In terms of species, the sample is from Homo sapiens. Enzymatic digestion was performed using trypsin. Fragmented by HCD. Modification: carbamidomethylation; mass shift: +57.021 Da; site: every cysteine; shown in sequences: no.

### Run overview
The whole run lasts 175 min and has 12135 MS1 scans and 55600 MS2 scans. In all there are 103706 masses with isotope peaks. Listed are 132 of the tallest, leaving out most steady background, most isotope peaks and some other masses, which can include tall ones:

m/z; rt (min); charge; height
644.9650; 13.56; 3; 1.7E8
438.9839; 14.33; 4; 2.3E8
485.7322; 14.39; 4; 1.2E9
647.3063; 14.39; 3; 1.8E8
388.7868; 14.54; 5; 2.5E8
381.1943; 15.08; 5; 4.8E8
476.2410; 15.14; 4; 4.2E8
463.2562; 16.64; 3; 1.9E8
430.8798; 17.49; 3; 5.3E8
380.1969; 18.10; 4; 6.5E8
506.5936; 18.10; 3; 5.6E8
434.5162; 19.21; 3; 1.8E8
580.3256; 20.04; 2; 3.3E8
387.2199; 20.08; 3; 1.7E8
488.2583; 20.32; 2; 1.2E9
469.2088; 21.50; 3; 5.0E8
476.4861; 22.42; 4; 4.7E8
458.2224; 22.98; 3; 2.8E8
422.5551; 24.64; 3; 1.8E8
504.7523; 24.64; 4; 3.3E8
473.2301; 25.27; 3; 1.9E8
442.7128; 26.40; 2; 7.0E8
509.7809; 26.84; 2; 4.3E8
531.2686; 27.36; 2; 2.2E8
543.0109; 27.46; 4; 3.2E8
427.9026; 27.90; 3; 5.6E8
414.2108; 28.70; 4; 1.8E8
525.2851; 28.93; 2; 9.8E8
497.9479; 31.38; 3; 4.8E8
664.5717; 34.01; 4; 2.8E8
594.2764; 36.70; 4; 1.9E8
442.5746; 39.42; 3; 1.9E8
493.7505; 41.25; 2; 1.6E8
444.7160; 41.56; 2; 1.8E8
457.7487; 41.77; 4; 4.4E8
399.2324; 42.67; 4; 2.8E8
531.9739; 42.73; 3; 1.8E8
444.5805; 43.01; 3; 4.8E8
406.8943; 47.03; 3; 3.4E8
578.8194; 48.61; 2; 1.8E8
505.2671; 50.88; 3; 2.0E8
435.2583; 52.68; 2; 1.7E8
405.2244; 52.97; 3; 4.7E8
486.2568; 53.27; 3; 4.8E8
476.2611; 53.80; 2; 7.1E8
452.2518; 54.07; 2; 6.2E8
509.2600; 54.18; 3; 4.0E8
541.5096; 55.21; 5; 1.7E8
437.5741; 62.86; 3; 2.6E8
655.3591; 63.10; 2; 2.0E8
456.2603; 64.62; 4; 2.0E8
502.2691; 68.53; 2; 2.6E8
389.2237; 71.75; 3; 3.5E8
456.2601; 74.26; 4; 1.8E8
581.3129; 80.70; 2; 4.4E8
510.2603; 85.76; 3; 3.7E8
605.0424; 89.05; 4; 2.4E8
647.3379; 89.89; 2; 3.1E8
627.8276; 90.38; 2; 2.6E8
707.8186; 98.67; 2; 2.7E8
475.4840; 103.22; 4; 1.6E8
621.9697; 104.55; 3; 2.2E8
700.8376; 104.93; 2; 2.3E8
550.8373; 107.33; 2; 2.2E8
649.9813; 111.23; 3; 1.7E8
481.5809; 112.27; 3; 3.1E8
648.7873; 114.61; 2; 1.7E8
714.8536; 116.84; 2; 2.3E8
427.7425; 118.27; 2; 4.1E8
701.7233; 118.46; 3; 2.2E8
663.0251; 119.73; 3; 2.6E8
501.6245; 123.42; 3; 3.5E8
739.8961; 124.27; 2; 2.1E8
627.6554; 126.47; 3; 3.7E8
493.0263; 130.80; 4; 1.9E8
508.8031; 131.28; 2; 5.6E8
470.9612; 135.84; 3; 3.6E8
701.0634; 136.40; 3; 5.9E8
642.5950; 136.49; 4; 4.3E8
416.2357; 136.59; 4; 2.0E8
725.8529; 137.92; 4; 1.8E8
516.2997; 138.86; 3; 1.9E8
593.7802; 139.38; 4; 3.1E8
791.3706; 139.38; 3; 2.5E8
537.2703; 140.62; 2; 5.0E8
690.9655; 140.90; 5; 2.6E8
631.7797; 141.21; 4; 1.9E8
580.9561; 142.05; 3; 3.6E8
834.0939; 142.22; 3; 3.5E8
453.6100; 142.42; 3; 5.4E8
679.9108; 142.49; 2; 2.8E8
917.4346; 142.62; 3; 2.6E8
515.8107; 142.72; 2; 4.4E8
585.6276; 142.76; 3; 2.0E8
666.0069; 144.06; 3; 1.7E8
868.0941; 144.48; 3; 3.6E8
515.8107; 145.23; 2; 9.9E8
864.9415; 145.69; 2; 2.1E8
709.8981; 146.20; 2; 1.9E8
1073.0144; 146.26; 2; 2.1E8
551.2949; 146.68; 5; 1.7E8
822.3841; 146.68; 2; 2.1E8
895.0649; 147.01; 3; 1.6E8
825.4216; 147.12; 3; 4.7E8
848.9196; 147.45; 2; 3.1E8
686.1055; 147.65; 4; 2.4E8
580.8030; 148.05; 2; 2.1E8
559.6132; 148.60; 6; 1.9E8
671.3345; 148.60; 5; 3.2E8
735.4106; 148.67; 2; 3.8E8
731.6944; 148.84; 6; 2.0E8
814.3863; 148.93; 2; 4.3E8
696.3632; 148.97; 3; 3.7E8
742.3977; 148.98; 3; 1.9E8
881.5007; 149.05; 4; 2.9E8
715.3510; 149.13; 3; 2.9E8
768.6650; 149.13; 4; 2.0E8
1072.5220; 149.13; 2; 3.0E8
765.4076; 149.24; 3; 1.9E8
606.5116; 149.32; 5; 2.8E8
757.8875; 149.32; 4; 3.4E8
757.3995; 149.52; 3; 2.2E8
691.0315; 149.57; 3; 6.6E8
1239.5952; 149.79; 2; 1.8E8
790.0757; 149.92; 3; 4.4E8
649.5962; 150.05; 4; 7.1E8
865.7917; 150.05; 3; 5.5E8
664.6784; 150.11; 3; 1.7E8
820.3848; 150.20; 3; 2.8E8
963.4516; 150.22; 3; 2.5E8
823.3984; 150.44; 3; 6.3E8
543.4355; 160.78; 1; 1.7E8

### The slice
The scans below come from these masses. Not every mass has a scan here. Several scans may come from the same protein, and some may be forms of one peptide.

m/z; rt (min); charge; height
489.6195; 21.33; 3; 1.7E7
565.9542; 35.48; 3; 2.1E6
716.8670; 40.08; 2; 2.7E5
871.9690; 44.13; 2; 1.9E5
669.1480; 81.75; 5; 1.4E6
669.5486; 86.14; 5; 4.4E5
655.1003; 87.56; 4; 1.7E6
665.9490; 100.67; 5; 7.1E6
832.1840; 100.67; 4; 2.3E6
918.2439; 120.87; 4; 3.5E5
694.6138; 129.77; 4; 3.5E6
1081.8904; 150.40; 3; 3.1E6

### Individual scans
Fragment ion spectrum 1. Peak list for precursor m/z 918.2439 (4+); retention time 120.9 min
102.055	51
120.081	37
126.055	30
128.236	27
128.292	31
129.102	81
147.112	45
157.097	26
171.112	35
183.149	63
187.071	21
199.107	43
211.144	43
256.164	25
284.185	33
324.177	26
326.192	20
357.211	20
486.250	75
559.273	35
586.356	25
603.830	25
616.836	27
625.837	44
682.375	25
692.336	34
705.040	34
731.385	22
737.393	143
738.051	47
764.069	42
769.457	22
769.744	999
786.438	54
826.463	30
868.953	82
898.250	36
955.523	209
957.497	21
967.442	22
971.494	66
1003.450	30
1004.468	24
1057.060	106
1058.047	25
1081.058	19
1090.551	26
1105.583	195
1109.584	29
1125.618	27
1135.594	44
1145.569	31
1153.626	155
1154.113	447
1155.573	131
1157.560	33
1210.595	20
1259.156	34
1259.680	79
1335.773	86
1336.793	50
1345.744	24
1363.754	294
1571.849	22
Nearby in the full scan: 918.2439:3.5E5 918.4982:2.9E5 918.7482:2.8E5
Best hit: RLLEGSLGEPTPLPPPTSQQPPVGAPHRASGTSPLK
Reliability: probable
From: Protein bassoon (BSN, Q9UPA5)
Matched peaks:
102.055	51	imm(E)
120.081	37	n/a
126.055	30	n/a
128.236	27	n/a
128.292	31	n/a
129.102	81	y1-H2O
147.112	45	y1
157.097	26	internal-VG
171.112	35	internal-LG
183.149	63	internal-PL-CO
187.071	21	internal-EG
199.107	43	internal-PT
211.144	43	internal-PL
256.164	25	n/a
284.185	33	n/a
324.177	26	n/a
326.192	20	n/a
357.211	20	n/a
486.250	75	n/a
559.273	35	n/a
586.356	25	n/a
603.830	25	n/a
616.836	27	b12-H2O++
625.837	44	b12++
682.375	25	b13++
692.336	34	n/a
705.040	34	y21+++
731.385	22	n/a
737.393	143	y22+++
738.051	47	n/a
764.069	42	n/a
769.457	22	b7
769.744	999	y23+++
786.438	54	y16++
826.463	30	n/a
868.953	82	n/a
898.250	36	n/a
955.523	209	b9
957.497	21	n/a
967.442	22	n/a
971.494	66	n/a
1003.450	30	n/a
1004.468	24	n/a
1057.060	106	y21++
1058.047	25	n/a
1081.058	19	n/a
1090.551	26	n/a
1105.583	195	y22++
1109.584	29	n/a
1125.618	27	a11
1135.594	44	b11-H2O
1145.569	31	n/a
1153.626	155	b11
1154.113	447	y23++
1155.573	131	n/a
1157.560	33	n/a
1210.595	20	n/a
1259.156	34	n/a
1259.680	79	n/a
1335.773	86	n/a
1336.793	50	n/a
1345.744	24	b13-H2O
1363.754	294	b13
1571.849	22	y16

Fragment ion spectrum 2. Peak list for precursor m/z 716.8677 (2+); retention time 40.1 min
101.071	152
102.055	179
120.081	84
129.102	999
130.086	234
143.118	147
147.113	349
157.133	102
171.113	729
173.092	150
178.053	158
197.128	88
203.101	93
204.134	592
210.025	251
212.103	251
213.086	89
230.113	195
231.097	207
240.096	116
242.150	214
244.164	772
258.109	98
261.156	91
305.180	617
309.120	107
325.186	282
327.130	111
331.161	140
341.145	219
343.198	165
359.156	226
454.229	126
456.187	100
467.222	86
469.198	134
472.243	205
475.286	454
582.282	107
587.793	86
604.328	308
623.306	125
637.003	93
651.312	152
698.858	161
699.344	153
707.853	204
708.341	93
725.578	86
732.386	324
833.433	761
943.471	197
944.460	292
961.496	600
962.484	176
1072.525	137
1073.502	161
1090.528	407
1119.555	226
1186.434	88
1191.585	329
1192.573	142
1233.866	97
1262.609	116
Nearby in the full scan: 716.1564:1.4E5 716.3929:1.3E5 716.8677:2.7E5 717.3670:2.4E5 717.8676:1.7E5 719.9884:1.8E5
Best hit: LGATEQTQEGLTGK
Reliability: confident
From: Protein bassoon (BSN, Q9UPA5)
Matched peaks:
101.071	152	imm(Q)
102.055	179	imm(E)
120.081	84	n/a
129.102	999	y1-H2O
130.086	234	y1-NH3
143.118	147	a2
147.113	349	y1
157.133	102	n/a
171.113	729	b2
173.092	150	internal-AT
178.053	158	n/a
197.128	88	n/a
203.101	93	internal-TE-CO
204.134	592	y2
210.025	251	n/a
212.103	251	internal-QT-H2O
213.086	89	internal-TE-H2O
230.113	195	internal-QT
231.097	207	internal-TE
240.096	116	internal-EQ-H2O
242.150	214	b3
244.164	772	n/a
258.109	98	internal-EQ
261.156	91	n/a
305.180	617	y3
309.120	107	n/a
325.186	282	b4-H2O
327.130	111	n/a
331.161	140	n/a
341.145	219	internal-TEQ-H2O
343.198	165	b4
359.156	226	internal-TEQ
454.229	126	b5-H2O
456.187	100	n/a
467.222	86	n/a
469.198	134	n/a
472.243	205	b5
475.286	454	y5
582.282	107	b6-H2O
587.793	86	n/a
604.328	308	y6
623.306	125	y12-NH3++
637.003	93	n/a
651.312	152	y13-H2O++
698.858	161	n/a
699.344	153	n/a
707.853	204	p-H2O++
708.341	93	n/a
725.578	86	n/a
732.386	324	y7
833.433	761	y8
943.471	197	y9-H2O
944.460	292	y9-NH3
961.496	600	y9
962.484	176	n/a
1072.525	137	y10-H2O
1073.502	161	y10-NH3
1090.528	407	y10
1119.555	226	n/a
1186.434	88	n/a
1191.585	329	y11
1192.573	142	n/a
1233.866	97	n/a
1262.609	116	y12

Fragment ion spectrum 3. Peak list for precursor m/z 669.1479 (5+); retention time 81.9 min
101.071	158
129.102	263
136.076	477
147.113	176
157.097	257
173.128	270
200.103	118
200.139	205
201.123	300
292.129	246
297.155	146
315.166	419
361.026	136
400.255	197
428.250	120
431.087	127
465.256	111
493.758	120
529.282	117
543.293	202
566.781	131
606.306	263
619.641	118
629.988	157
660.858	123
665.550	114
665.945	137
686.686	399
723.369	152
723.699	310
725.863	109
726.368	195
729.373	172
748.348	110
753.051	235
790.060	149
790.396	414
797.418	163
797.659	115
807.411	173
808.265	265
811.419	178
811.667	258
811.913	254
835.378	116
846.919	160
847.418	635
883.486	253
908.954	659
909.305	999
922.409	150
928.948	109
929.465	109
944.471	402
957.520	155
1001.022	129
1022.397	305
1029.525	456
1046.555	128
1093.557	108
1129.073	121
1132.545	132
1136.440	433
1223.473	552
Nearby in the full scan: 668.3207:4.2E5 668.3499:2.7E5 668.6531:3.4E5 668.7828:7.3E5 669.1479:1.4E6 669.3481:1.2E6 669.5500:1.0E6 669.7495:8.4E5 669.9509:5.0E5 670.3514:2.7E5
Best hit: VGSSM(+15.99)RPLLQAQGLAPSERSKPLSSGTGEEQK
Reliability: probable
From: Protein bassoon (BSN, Q9UPA5)
Matched peaks:
101.071	158	imm(Q)
129.102	263	a2
136.076	477	n/a
147.113	176	y1
157.097	257	b2
173.128	270	n/a
200.103	118	n/a
200.139	205	n/a
201.123	300	n/a
292.129	246	n/a
297.155	146	n/a
315.166	419	n/a
361.026	136	n/a
400.255	197	n/a
428.250	120	n/a
431.087	127	n/a
465.256	111	n/a
493.758	120	n/a
529.282	117	n/a
543.293	202	b10++
566.781	131	y11++
606.306	263	y17+++
619.641	118	n/a
629.988	157	y18+++
660.858	123	n/a
665.550	114	p-H2O^5
665.945	137	n/a
686.686	399	y20+++
723.369	152	n/a
723.699	310	n/a
725.863	109	n/a
726.368	195	n/a
729.373	172	y21+++
748.348	110	y7
753.051	235	y22+++
790.060	149	n/a
790.396	414	n/a
797.418	163	n/a
797.659	115	n/a
807.411	173	n/a
808.265	265	n/a
811.419	178	n/a
811.667	258	n/a
811.913	254	n/a
835.378	116	y8
846.919	160	n/a
847.418	635	n/a
883.486	253	n/a
908.954	659	y17++
909.305	999	n/a
922.409	150	y9
928.948	109	n/a
929.465	109	n/a
944.471	402	y18++
957.520	155	b9
1001.022	129	y19++
1022.397	305	n/a
1029.525	456	y20++
1046.555	128	n/a
1093.557	108	y21++
1129.073	121	y22++
1132.545	132	y11
1136.440	433	n/a
1223.473	552	n/a

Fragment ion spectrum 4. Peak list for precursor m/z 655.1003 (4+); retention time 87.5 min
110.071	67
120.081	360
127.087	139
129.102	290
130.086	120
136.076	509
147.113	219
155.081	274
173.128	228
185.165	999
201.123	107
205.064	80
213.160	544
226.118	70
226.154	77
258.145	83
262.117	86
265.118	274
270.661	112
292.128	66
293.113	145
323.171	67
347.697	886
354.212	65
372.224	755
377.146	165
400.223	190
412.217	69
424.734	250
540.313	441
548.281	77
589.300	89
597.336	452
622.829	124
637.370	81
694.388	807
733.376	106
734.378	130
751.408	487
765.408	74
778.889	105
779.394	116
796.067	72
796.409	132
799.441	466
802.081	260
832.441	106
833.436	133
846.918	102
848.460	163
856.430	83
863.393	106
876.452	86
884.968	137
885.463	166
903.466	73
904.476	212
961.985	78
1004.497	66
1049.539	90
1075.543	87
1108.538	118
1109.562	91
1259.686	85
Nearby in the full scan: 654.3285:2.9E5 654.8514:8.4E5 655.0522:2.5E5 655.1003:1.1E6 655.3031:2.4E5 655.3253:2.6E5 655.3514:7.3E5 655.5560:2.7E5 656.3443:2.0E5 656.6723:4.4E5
Best hit: IVFNDASKEAGPKPLGSGPGPGPAPGAK with an M+1 precursor
Reliability: probable
From: Protein bassoon (BSN, Q9UPA5)
Matched peaks:
110.071	67	n/a
120.081	360	imm(F)
127.087	139	internal-GP-CO
129.102	290	y1-H2O
130.086	120	y1-NH3
136.076	509	n/a
147.113	219	y1
155.081	274	internal-GP
173.128	228	n/a
185.165	999	a2
201.123	107	y2-NH3
205.064	80	n/a
213.160	544	b2
226.118	70	internal-AGP
226.154	77	internal-PK
258.145	83	y3-NH3
262.117	86	internal-FN
265.118	274	n/a
270.661	112	y6++
292.128	66	n/a
293.113	145	n/a
323.171	67	internal-PGPA
347.697	886	y8++
354.212	65	y4-H2O
372.224	755	y4
377.146	165	internal-FND
400.223	190	n/a
412.217	69	internal-PLGSG
424.734	250	y10++
540.313	441	y6
548.281	77	n/a
589.300	89	b5
597.336	452	y7
622.829	124	n/a
637.370	81	n/a
694.388	807	y8
733.376	106	n/a
734.378	130	y9-NH3
751.408	487	y9
765.408	74	n/a
778.889	105	n/a
779.394	116	n/a
796.067	72	n/a
796.409	132	n/a
799.441	466	n/a
802.081	260	y26+++
832.441	106	n/a
833.436	133	n/a
846.918	102	n/a
848.460	163	y10
856.430	83	n/a
863.393	106	n/a
876.452	86	b18-NH3++
884.968	137	b18++
885.463	166	b18++ iso1
903.466	73	n/a
904.476	212	n/a
961.985	78	n/a
1004.497	66	b9
1049.539	90	y13
1075.543	87	b10
1108.538	118	n/a
1109.562	91	n/a
1259.686	85	y15

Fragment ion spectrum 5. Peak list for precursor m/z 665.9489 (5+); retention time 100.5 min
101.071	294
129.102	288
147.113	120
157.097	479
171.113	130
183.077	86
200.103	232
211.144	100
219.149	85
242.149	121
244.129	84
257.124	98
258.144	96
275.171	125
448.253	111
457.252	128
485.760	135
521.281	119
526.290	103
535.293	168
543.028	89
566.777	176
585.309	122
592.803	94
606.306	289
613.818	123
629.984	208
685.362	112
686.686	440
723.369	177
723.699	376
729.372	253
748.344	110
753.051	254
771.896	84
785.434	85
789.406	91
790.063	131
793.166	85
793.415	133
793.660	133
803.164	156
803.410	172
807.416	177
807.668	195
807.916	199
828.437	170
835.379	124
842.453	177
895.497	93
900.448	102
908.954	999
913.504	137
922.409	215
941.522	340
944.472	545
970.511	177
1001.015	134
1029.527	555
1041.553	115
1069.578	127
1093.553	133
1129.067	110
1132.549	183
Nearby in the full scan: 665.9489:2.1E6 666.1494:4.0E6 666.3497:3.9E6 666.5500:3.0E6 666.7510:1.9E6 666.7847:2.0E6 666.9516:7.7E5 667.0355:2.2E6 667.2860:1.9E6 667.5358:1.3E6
Compared with scan 3, the neutral mass is about 16.00 Da lighter. Shared peaks include scan 3's y18+++, y19++, y20++, y20+++, y21++, y21+++, y22++ and y22+++. Moved by the same mass, divided by the ion's charge: that scan's b9 to 941.522, b10++ to 535.293.
Best hit: VGSSMRPLLQAQGLAPSERSKPLSSGTGEEQK
Reliability: confident
From: Protein bassoon (BSN, Q9UPA5)
Matched peaks:
101.071	294	imm(Q)
129.102	288	a2
147.113	120	y1
157.097	479	b2
171.113	130	internal-GL
183.077	86	n/a
200.103	232	internal-QA
211.144	100	internal-PL
219.149	85	n/a
242.149	121	internal-LQ
244.129	84	b3
257.124	98	internal-AQG
258.144	96	y2-NH3
275.171	125	y2
448.253	111	n/a
457.252	128	n/a
485.760	135	n/a
521.281	119	n/a
526.290	103	b10-H2O++
535.293	168	b10++
543.028	89	n/a
566.777	176	y11++
585.309	122	n/a
592.803	94	n/a
606.306	289	y17+++
613.818	123	n/a
629.984	208	y18+++
685.362	112	internal-PSERSK
686.686	440	y20+++
723.369	177	n/a
723.699	376	n/a
729.372	253	y21+++
748.344	110	y7
753.051	254	y22+++
771.896	84	n/a
785.434	85	n/a
789.406	91	n/a
790.063	131	n/a
793.166	85	n/a
793.415	133	n/a
793.660	133	n/a
803.164	156	n/a
803.410	172	n/a
807.416	177	n/a
807.668	195	n/a
807.916	199	n/a
828.437	170	b8
835.379	124	y8
842.453	177	n/a
895.497	93	n/a
900.448	102	y17-NH3++
908.954	999	y17++
913.504	137	n/a
922.409	215	y9
941.522	340	b9
944.472	545	y18++
970.511	177	n/a
1001.015	134	y19++
1029.527	555	y20++
1041.553	115	n/a
1069.578	127	b10
1093.553	133	y21++
1129.067	110	y22++
1132.549	183	y11

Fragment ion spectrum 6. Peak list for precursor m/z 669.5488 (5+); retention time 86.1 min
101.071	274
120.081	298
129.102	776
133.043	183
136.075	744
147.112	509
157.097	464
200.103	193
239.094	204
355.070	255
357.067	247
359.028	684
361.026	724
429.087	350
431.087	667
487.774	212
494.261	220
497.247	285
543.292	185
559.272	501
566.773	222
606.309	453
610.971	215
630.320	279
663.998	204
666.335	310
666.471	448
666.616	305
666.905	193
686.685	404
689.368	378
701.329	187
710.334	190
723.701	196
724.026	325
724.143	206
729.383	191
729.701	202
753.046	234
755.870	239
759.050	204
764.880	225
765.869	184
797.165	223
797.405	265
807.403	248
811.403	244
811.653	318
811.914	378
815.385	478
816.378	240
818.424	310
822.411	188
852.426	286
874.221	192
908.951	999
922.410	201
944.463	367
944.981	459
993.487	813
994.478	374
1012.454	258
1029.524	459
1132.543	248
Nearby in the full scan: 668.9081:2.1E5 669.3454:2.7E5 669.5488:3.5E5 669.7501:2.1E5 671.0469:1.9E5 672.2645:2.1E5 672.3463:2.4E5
Best hit: VGSSM(+15.99)RPLLQAQGLAPSERSKPLSSGTGEEQK with an M+2 precursor
Reliability: likely
Could also be: VGSSMRP(+15.99)LLQAQGLAPSERSKPLSSGTGEEQK with an M+2 precursor, unlikely
Localization is not certain.
From: Protein bassoon (BSN, Q9UPA5)
Matched peaks (best match):
101.071	274	imm(Q)
120.081	298	n/a
129.102	776	a2
133.043	183	n/a
136.075	744	n/a
147.112	509	y1
157.097	464	b2
200.103	193	n/a
239.094	204	n/a
355.070	255	n/a
357.067	247	n/a
359.028	684	n/a
361.026	724	n/a
429.087	350	n/a
431.087	667	n/a
487.774	212	n/a
494.261	220	n/a
497.247	285	n/a
543.292	185	b10++
559.272	501	n/a
566.773	222	y11++
606.309	453	y17+++
610.971	215	n/a
630.320	279	n/a
663.998	204	n/a
666.335	310	n/a
666.471	448	n/a
666.616	305	n/a
666.905	193	n/a
686.685	404	y20+++
689.368	378	n/a
701.329	187	n/a
710.334	190	n/a
723.701	196	n/a
724.026	325	n/a
724.143	206	n/a
729.383	191	y21+++
729.701	202	n/a
753.046	234	y22+++
755.870	239	n/a
759.050	204	n/a
764.880	225	n/a
765.869	184	n/a
797.165	223	n/a
797.405	265	n/a
807.403	248	n/a
811.403	244	n/a
811.653	318	n/a
811.914	378	n/a
815.385	478	n/a
816.378	240	n/a
818.424	310	n/a
822.411	188	n/a
852.426	286	n/a
874.221	192	n/a
908.951	999	y17++
922.410	201	y9
944.463	367	y18++
944.981	459	n/a
993.487	813	n/a
994.478	374	n/a
1012.454	258	n/a
1029.524	459	y20++
1132.543	248	y11

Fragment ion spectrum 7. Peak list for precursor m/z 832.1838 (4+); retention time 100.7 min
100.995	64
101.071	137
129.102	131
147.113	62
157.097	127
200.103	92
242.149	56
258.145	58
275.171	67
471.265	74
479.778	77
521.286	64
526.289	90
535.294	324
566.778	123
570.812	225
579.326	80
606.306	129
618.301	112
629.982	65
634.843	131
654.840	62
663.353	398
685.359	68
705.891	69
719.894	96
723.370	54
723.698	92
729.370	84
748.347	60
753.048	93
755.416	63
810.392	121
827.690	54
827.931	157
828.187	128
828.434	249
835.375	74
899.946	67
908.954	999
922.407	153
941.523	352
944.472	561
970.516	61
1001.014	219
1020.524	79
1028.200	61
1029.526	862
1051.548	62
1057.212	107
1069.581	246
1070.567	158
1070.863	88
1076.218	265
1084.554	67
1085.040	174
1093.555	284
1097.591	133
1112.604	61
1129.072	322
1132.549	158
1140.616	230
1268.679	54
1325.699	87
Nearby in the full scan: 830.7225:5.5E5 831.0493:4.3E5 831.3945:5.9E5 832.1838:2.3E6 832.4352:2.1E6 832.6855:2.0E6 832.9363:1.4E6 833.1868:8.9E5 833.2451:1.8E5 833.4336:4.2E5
The same neutral mass as scan 5, at another charge and at about the same time. Recurring here: scan 5's y18++, y18+++, y19++, y20++, y21++, y21+++, y22++ and y22+++.
Best hit: VGSSMRPLLQAQGLAPSERSKPLSSGTGEEQK
Reliability: confident
From: Protein bassoon (BSN, Q9UPA5)
Matched peaks:
100.995	64	n/a
101.071	137	imm(Q)
129.102	131	a2
147.113	62	y1
157.097	127	b2
200.103	92	internal-QA
242.149	56	internal-LQ
258.145	58	y2-NH3
275.171	67	y2
471.265	74	b9++
479.778	77	n/a
521.286	64	n/a
526.289	90	b10-H2O++
535.294	324	b10++
566.778	123	y11++
570.812	225	b11++
579.326	80	n/a
606.306	129	y17+++
618.301	112	b6
629.982	65	y18+++
634.843	131	b12++
654.840	62	b13-NH3++
663.353	398	b13++
685.359	68	internal-PSERSK
705.891	69	n/a
719.894	96	b14++
723.370	54	n/a
723.698	92	n/a
729.370	84	y21+++
748.347	60	y7
753.048	93	y22+++
755.416	63	b15++
810.392	121	n/a
827.690	54	n/a
827.931	157	p-NH3++++
828.187	128	p-NH3++++ iso1
828.434	249	b8
835.375	74	y8
899.946	67	y17-H2O++
908.954	999	y17++
922.407	153	y9
941.523	352	b9
944.472	561	y18++
970.516	61	n/a
1001.014	219	y19++
1020.524	79	y20-H2O++
1028.200	61	y29+++
1029.526	862	y20++
1051.548	62	n/a
1057.212	107	y30+++
1069.581	246	b10
1070.567	158	n/a
1070.863	88	n/a
1076.218	265	y31+++
1084.554	67	y21-H2O++
1085.040	174	y21-NH3++
1093.555	284	y21++
1097.591	133	b21++
1112.604	61	n/a
1129.072	322	y22++
1132.549	158	y11
1140.616	230	b11
1268.679	54	b12
1325.699	87	b13

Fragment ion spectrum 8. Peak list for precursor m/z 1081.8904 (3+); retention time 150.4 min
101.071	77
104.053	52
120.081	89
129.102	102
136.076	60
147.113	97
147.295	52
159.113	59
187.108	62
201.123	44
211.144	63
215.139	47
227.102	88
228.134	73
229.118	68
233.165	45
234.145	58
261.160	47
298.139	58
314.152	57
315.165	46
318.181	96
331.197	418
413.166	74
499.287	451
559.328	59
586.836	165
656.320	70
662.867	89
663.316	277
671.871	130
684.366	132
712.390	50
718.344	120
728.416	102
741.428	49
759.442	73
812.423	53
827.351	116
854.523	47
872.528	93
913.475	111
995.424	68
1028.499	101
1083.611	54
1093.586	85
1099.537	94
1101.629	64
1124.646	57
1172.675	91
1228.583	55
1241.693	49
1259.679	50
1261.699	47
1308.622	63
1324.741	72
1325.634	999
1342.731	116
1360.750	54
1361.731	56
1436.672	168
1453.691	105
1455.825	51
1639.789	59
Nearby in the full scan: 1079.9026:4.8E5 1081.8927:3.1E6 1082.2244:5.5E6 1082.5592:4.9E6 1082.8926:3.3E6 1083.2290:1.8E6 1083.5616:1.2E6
Best hit: LFGLGASLLTQASTLMSVQPEADTQGQPAPSK
Reliability: confident
From: Protein bassoon (BSN, Q9UPA5)
Matched peaks:
101.071	77	imm(Q)
104.053	52	imm(M)
120.081	89	imm(F)
129.102	102	y1-H2O
136.076	60	n/a
147.113	97	y1
147.295	52	n/a
159.113	59	internal-SV-CO
187.108	62	internal-SV
201.123	44	internal-SL
211.144	63	n/a
215.139	47	internal-LT
227.102	88	internal-PE
228.134	73	internal-VQ
229.118	68	n/a
233.165	45	a2
234.145	58	y2
261.160	47	b2
298.139	58	internal-PEA
314.152	57	n/a
315.165	46	internal-SVQ
318.181	96	b3
331.197	418	y3
413.166	74	internal-PEAD
499.287	451	y5
559.328	59	b6
586.836	165	n/a
656.320	70	n/a
662.867	89	n/a
663.316	277	y13++
671.871	130	n/a
684.366	132	y7
712.390	50	n/a
718.344	120	y14-H2O++
728.416	102	n/a
741.428	49	b8-H2O
759.442	73	b8
812.423	53	y8
827.351	116	n/a
854.523	47	n/a
872.528	93	b9
913.475	111	y9
995.424	68	n/a
1028.499	101	y10
1083.611	54	b11-H2O
1093.586	85	n/a
1099.537	94	y11
1101.629	64	b11
1124.646	57	n/a
1172.675	91	b12
1228.583	55	y12
1241.693	49	b13-H2O
1259.679	50	n/a
1261.699	47	n/a
1308.622	63	n/a
1324.741	72	n/a
1325.634	999	y13
1342.731	116	b14-H2O
1360.750	54	b14
1361.731	56	n/a
1436.672	168	y14-NH3
1453.691	105	y14
1455.825	51	b15-H2O
1639.789	59	y16

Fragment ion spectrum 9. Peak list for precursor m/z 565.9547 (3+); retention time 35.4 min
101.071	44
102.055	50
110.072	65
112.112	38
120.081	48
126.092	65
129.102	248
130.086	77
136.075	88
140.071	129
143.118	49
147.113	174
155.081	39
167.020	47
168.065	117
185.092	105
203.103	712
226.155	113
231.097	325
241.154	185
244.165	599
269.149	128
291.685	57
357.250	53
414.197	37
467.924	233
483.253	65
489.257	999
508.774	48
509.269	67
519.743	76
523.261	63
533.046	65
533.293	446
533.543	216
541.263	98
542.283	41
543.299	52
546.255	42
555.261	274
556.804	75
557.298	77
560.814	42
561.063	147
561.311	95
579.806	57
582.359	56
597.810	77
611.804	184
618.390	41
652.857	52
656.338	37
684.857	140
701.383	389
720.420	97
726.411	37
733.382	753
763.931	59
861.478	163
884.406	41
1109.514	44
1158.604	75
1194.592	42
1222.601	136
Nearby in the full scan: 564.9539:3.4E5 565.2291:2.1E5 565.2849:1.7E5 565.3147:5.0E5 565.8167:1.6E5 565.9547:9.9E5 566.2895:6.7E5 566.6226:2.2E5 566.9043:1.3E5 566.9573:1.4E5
Best hit: TEPGARM(+15.99)GPGSGPGALPK
Reliability: probable
From: Protein bassoon (BSN, Q9UPA5)
Matched peaks:
101.071	44	n/a
102.055	50	imm(E)
110.072	65	n/a
112.112	38	n/a
120.081	48	n/a
126.092	65	n/a
129.102	248	y1-H2O
130.086	77	y1-NH3
136.075	88	n/a
140.071	129	n/a
143.118	49	n/a
147.113	174	y1
155.081	39	n/a
167.020	47	n/a
168.065	117	n/a
185.092	105	n/a
203.103	712	a2
226.155	113	y2-H2O
231.097	325	b2
241.154	185	n/a
244.165	599	y2
269.149	128	n/a
291.685	57	y6++
357.250	53	y3
414.197	37	n/a
467.924	233	n/a
483.253	65	n/a
489.257	999	y16+++
508.774	48	n/a
509.269	67	n/a
519.743	76	n/a
523.261	63	n/a
533.046	65	n/a
533.293	446	n/a
533.543	216	n/a
541.263	98	n/a
542.283	41	n/a
543.299	52	n/a
546.255	42	n/a
555.261	274	n/a
556.804	75	n/a
557.298	77	n/a
560.814	42	n/a
561.063	147	n/a
561.311	95	n/a
579.806	57	n/a
582.359	56	y6
597.810	77	n/a
611.804	184	n/a
618.390	41	n/a
652.857	52	y15-CH4SO++
656.338	37	y14++
684.857	140	y15++
701.383	389	y16-CH4SO++
720.420	97	n/a
726.411	37	y8
733.382	753	y16++
763.931	59	n/a
861.478	163	n/a
884.406	41	n/a
1109.514	44	n/a
1158.604	75	n/a
1194.592	42	n/a
1222.601	136	n/a

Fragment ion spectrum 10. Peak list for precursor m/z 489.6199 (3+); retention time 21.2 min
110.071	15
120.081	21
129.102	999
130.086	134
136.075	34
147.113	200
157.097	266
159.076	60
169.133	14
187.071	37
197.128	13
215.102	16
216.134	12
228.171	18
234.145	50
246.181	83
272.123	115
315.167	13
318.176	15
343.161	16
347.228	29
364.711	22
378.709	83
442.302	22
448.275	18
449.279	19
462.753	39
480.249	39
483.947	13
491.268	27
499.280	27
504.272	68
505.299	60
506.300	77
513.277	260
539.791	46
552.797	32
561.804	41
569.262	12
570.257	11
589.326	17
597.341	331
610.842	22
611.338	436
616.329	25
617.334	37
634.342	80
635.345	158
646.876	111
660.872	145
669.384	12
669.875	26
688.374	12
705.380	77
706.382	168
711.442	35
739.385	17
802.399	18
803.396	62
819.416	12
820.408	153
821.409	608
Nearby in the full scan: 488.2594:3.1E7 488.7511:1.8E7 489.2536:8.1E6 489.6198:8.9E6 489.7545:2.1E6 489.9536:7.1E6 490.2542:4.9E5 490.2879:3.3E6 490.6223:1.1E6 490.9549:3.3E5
Best hit: SGVRRAEPATPVVK
Reliability: probable
From: Protein bassoon (BSN, Q9UPA5)
Matched peaks:
110.071	15	n/a
120.081	21	n/a
129.102	999	y1-H2O
130.086	134	y1-NH3
136.075	34	n/a
147.113	200	y1
157.097	266	n/a
159.076	60	n/a
169.133	14	n/a
187.071	37	n/a
197.128	13	n/a
215.102	16	n/a
216.134	12	a3
228.171	18	y2-H2O
234.145	50	n/a
246.181	83	y2
272.123	115	n/a
315.167	13	n/a
318.176	15	n/a
343.161	16	n/a
347.228	29	n/a
364.711	22	n/a
378.709	83	b7++
442.302	22	y4
448.275	18	n/a
449.279	19	n/a
462.753	39	b9++
480.249	39	n/a
483.947	13	p-NH3+++
491.268	27	n/a
499.280	27	n/a
504.272	68	b10-H2O++
505.299	60	n/a
506.300	77	n/a
513.277	260	b10++
539.791	46	n/a
552.797	32	b11-H2O++
561.804	41	b11++
569.262	12	n/a
570.257	11	n/a
589.326	17	n/a
597.341	331	n/a
610.842	22	n/a
611.338	436	b12++
616.329	25	n/a
617.334	37	n/a
634.342	80	n/a
635.345	158	n/a
646.876	111	n/a
660.872	145	b13++
669.384	12	n/a
669.875	26	n/a
688.374	12	n/a
705.380	77	n/a
706.382	168	n/a
711.442	35	y7
739.385	17	b7-NH3
802.399	18	n/a
803.396	62	n/a
819.416	12	n/a
820.408	153	n/a
821.409	608	n/a
Another precursor seems to contribute: GVDAQGTLSK, charge 2, m/z 488.26; its peaks: 157.097 (b2) | 234.145 (y2) | 272.123 (b3) | 343.161 (b4) | 347.228 (y3) | 448.275 (y4) | 505.299 (y5) | 819.416 (y8)

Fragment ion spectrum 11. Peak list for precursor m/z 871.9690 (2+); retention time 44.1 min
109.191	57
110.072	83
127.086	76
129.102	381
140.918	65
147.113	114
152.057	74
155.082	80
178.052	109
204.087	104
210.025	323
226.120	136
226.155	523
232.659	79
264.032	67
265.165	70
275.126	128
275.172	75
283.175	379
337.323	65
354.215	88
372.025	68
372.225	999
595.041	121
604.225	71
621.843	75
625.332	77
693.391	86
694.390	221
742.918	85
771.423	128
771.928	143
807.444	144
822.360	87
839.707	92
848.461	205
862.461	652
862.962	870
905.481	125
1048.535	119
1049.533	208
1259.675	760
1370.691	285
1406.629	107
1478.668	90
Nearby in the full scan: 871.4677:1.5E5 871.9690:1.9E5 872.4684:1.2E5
Best hit: EAGPKPLGSGPGPGPAPGAK with an M+1 precursor
Reliability: confident
From: Protein bassoon (BSN, Q9UPA5)
Matched peaks:
109.191	57	n/a
110.072	83	n/a
127.086	76	internal-GP-CO
129.102	381	y1-H2O
140.918	65	n/a
147.113	114	y1
152.057	74	n/a
155.082	80	internal-GP
178.052	109	n/a
204.087	104	n/a
210.025	323	n/a
226.120	136	internal-AGP
226.155	523	internal-PK
232.659	79	n/a
264.032	67	n/a
265.165	70	n/a
275.126	128	n/a
275.172	75	y3
283.175	379	internal-GPK
337.323	65	n/a
354.215	88	y4-H2O
372.025	68	n/a
372.225	999	y4
595.041	121	n/a
604.225	71	n/a
621.843	75	n/a
625.332	77	n/a
693.391	86	b7
694.390	221	y8
742.918	85	y17++
771.423	128	y18++
771.928	143	y18++ iso1
807.444	144	n/a
822.360	87	n/a
839.707	92	n/a
848.461	205	y10
862.461	652	p-H2O++
862.962	870	p-NH3++
905.481	125	y11
1048.535	119	b12
1049.533	208	y13
1259.675	760	y15
1370.691	285	b16
1406.629	107	n/a
1478.668	90	n/a

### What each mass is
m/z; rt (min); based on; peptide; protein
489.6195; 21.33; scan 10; SGVRRAEPATPVVK; BSN
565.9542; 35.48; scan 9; TEPGARM(+15.99)GPGSGPGALPK; BSN
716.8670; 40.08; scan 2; LGATEQTQEGLTGK; BSN
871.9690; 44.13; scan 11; EAGPKPLGSGPGPGPAPGAK with an M+1 precursor; BSN
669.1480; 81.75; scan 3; VGSSM(+15.99)RPLLQAQGLAPSERSKPLSSGTGEEQK; BSN
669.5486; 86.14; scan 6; VGSSM(+15.99)RPLLQAQGLAPSERSKPLSSGTGEEQK with an M+2 precursor (site uncertain); BSN
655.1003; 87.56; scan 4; IVFNDASKEAGPKPLGSGPGPGPAPGAK with an M+1 precursor; BSN
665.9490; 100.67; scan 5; VGSSMRPLLQAQGLAPSERSKPLSSGTGEEQK; BSN
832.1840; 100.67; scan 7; VGSSMRPLLQAQGLAPSERSKPLSSGTGEEQK; BSN
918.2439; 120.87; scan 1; RLLEGSLGEPTPLPPPTSQQPPVGAPHRASGTSPLK; BSN
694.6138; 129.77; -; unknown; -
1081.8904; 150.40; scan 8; LFGLGASLLTQASTLMSVQPEADTQGQPAPSK; BSN

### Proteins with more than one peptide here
- Scans 1, 2, 3, 4, 5, 6, 7, 8, 9, 10 and 11: 8 peptides of Protein bassoon (BSN, Q9UPA5). These scans cover residues 336-381, 386-431, 519-554, 637-650 and 727-758 of its 3926 residues.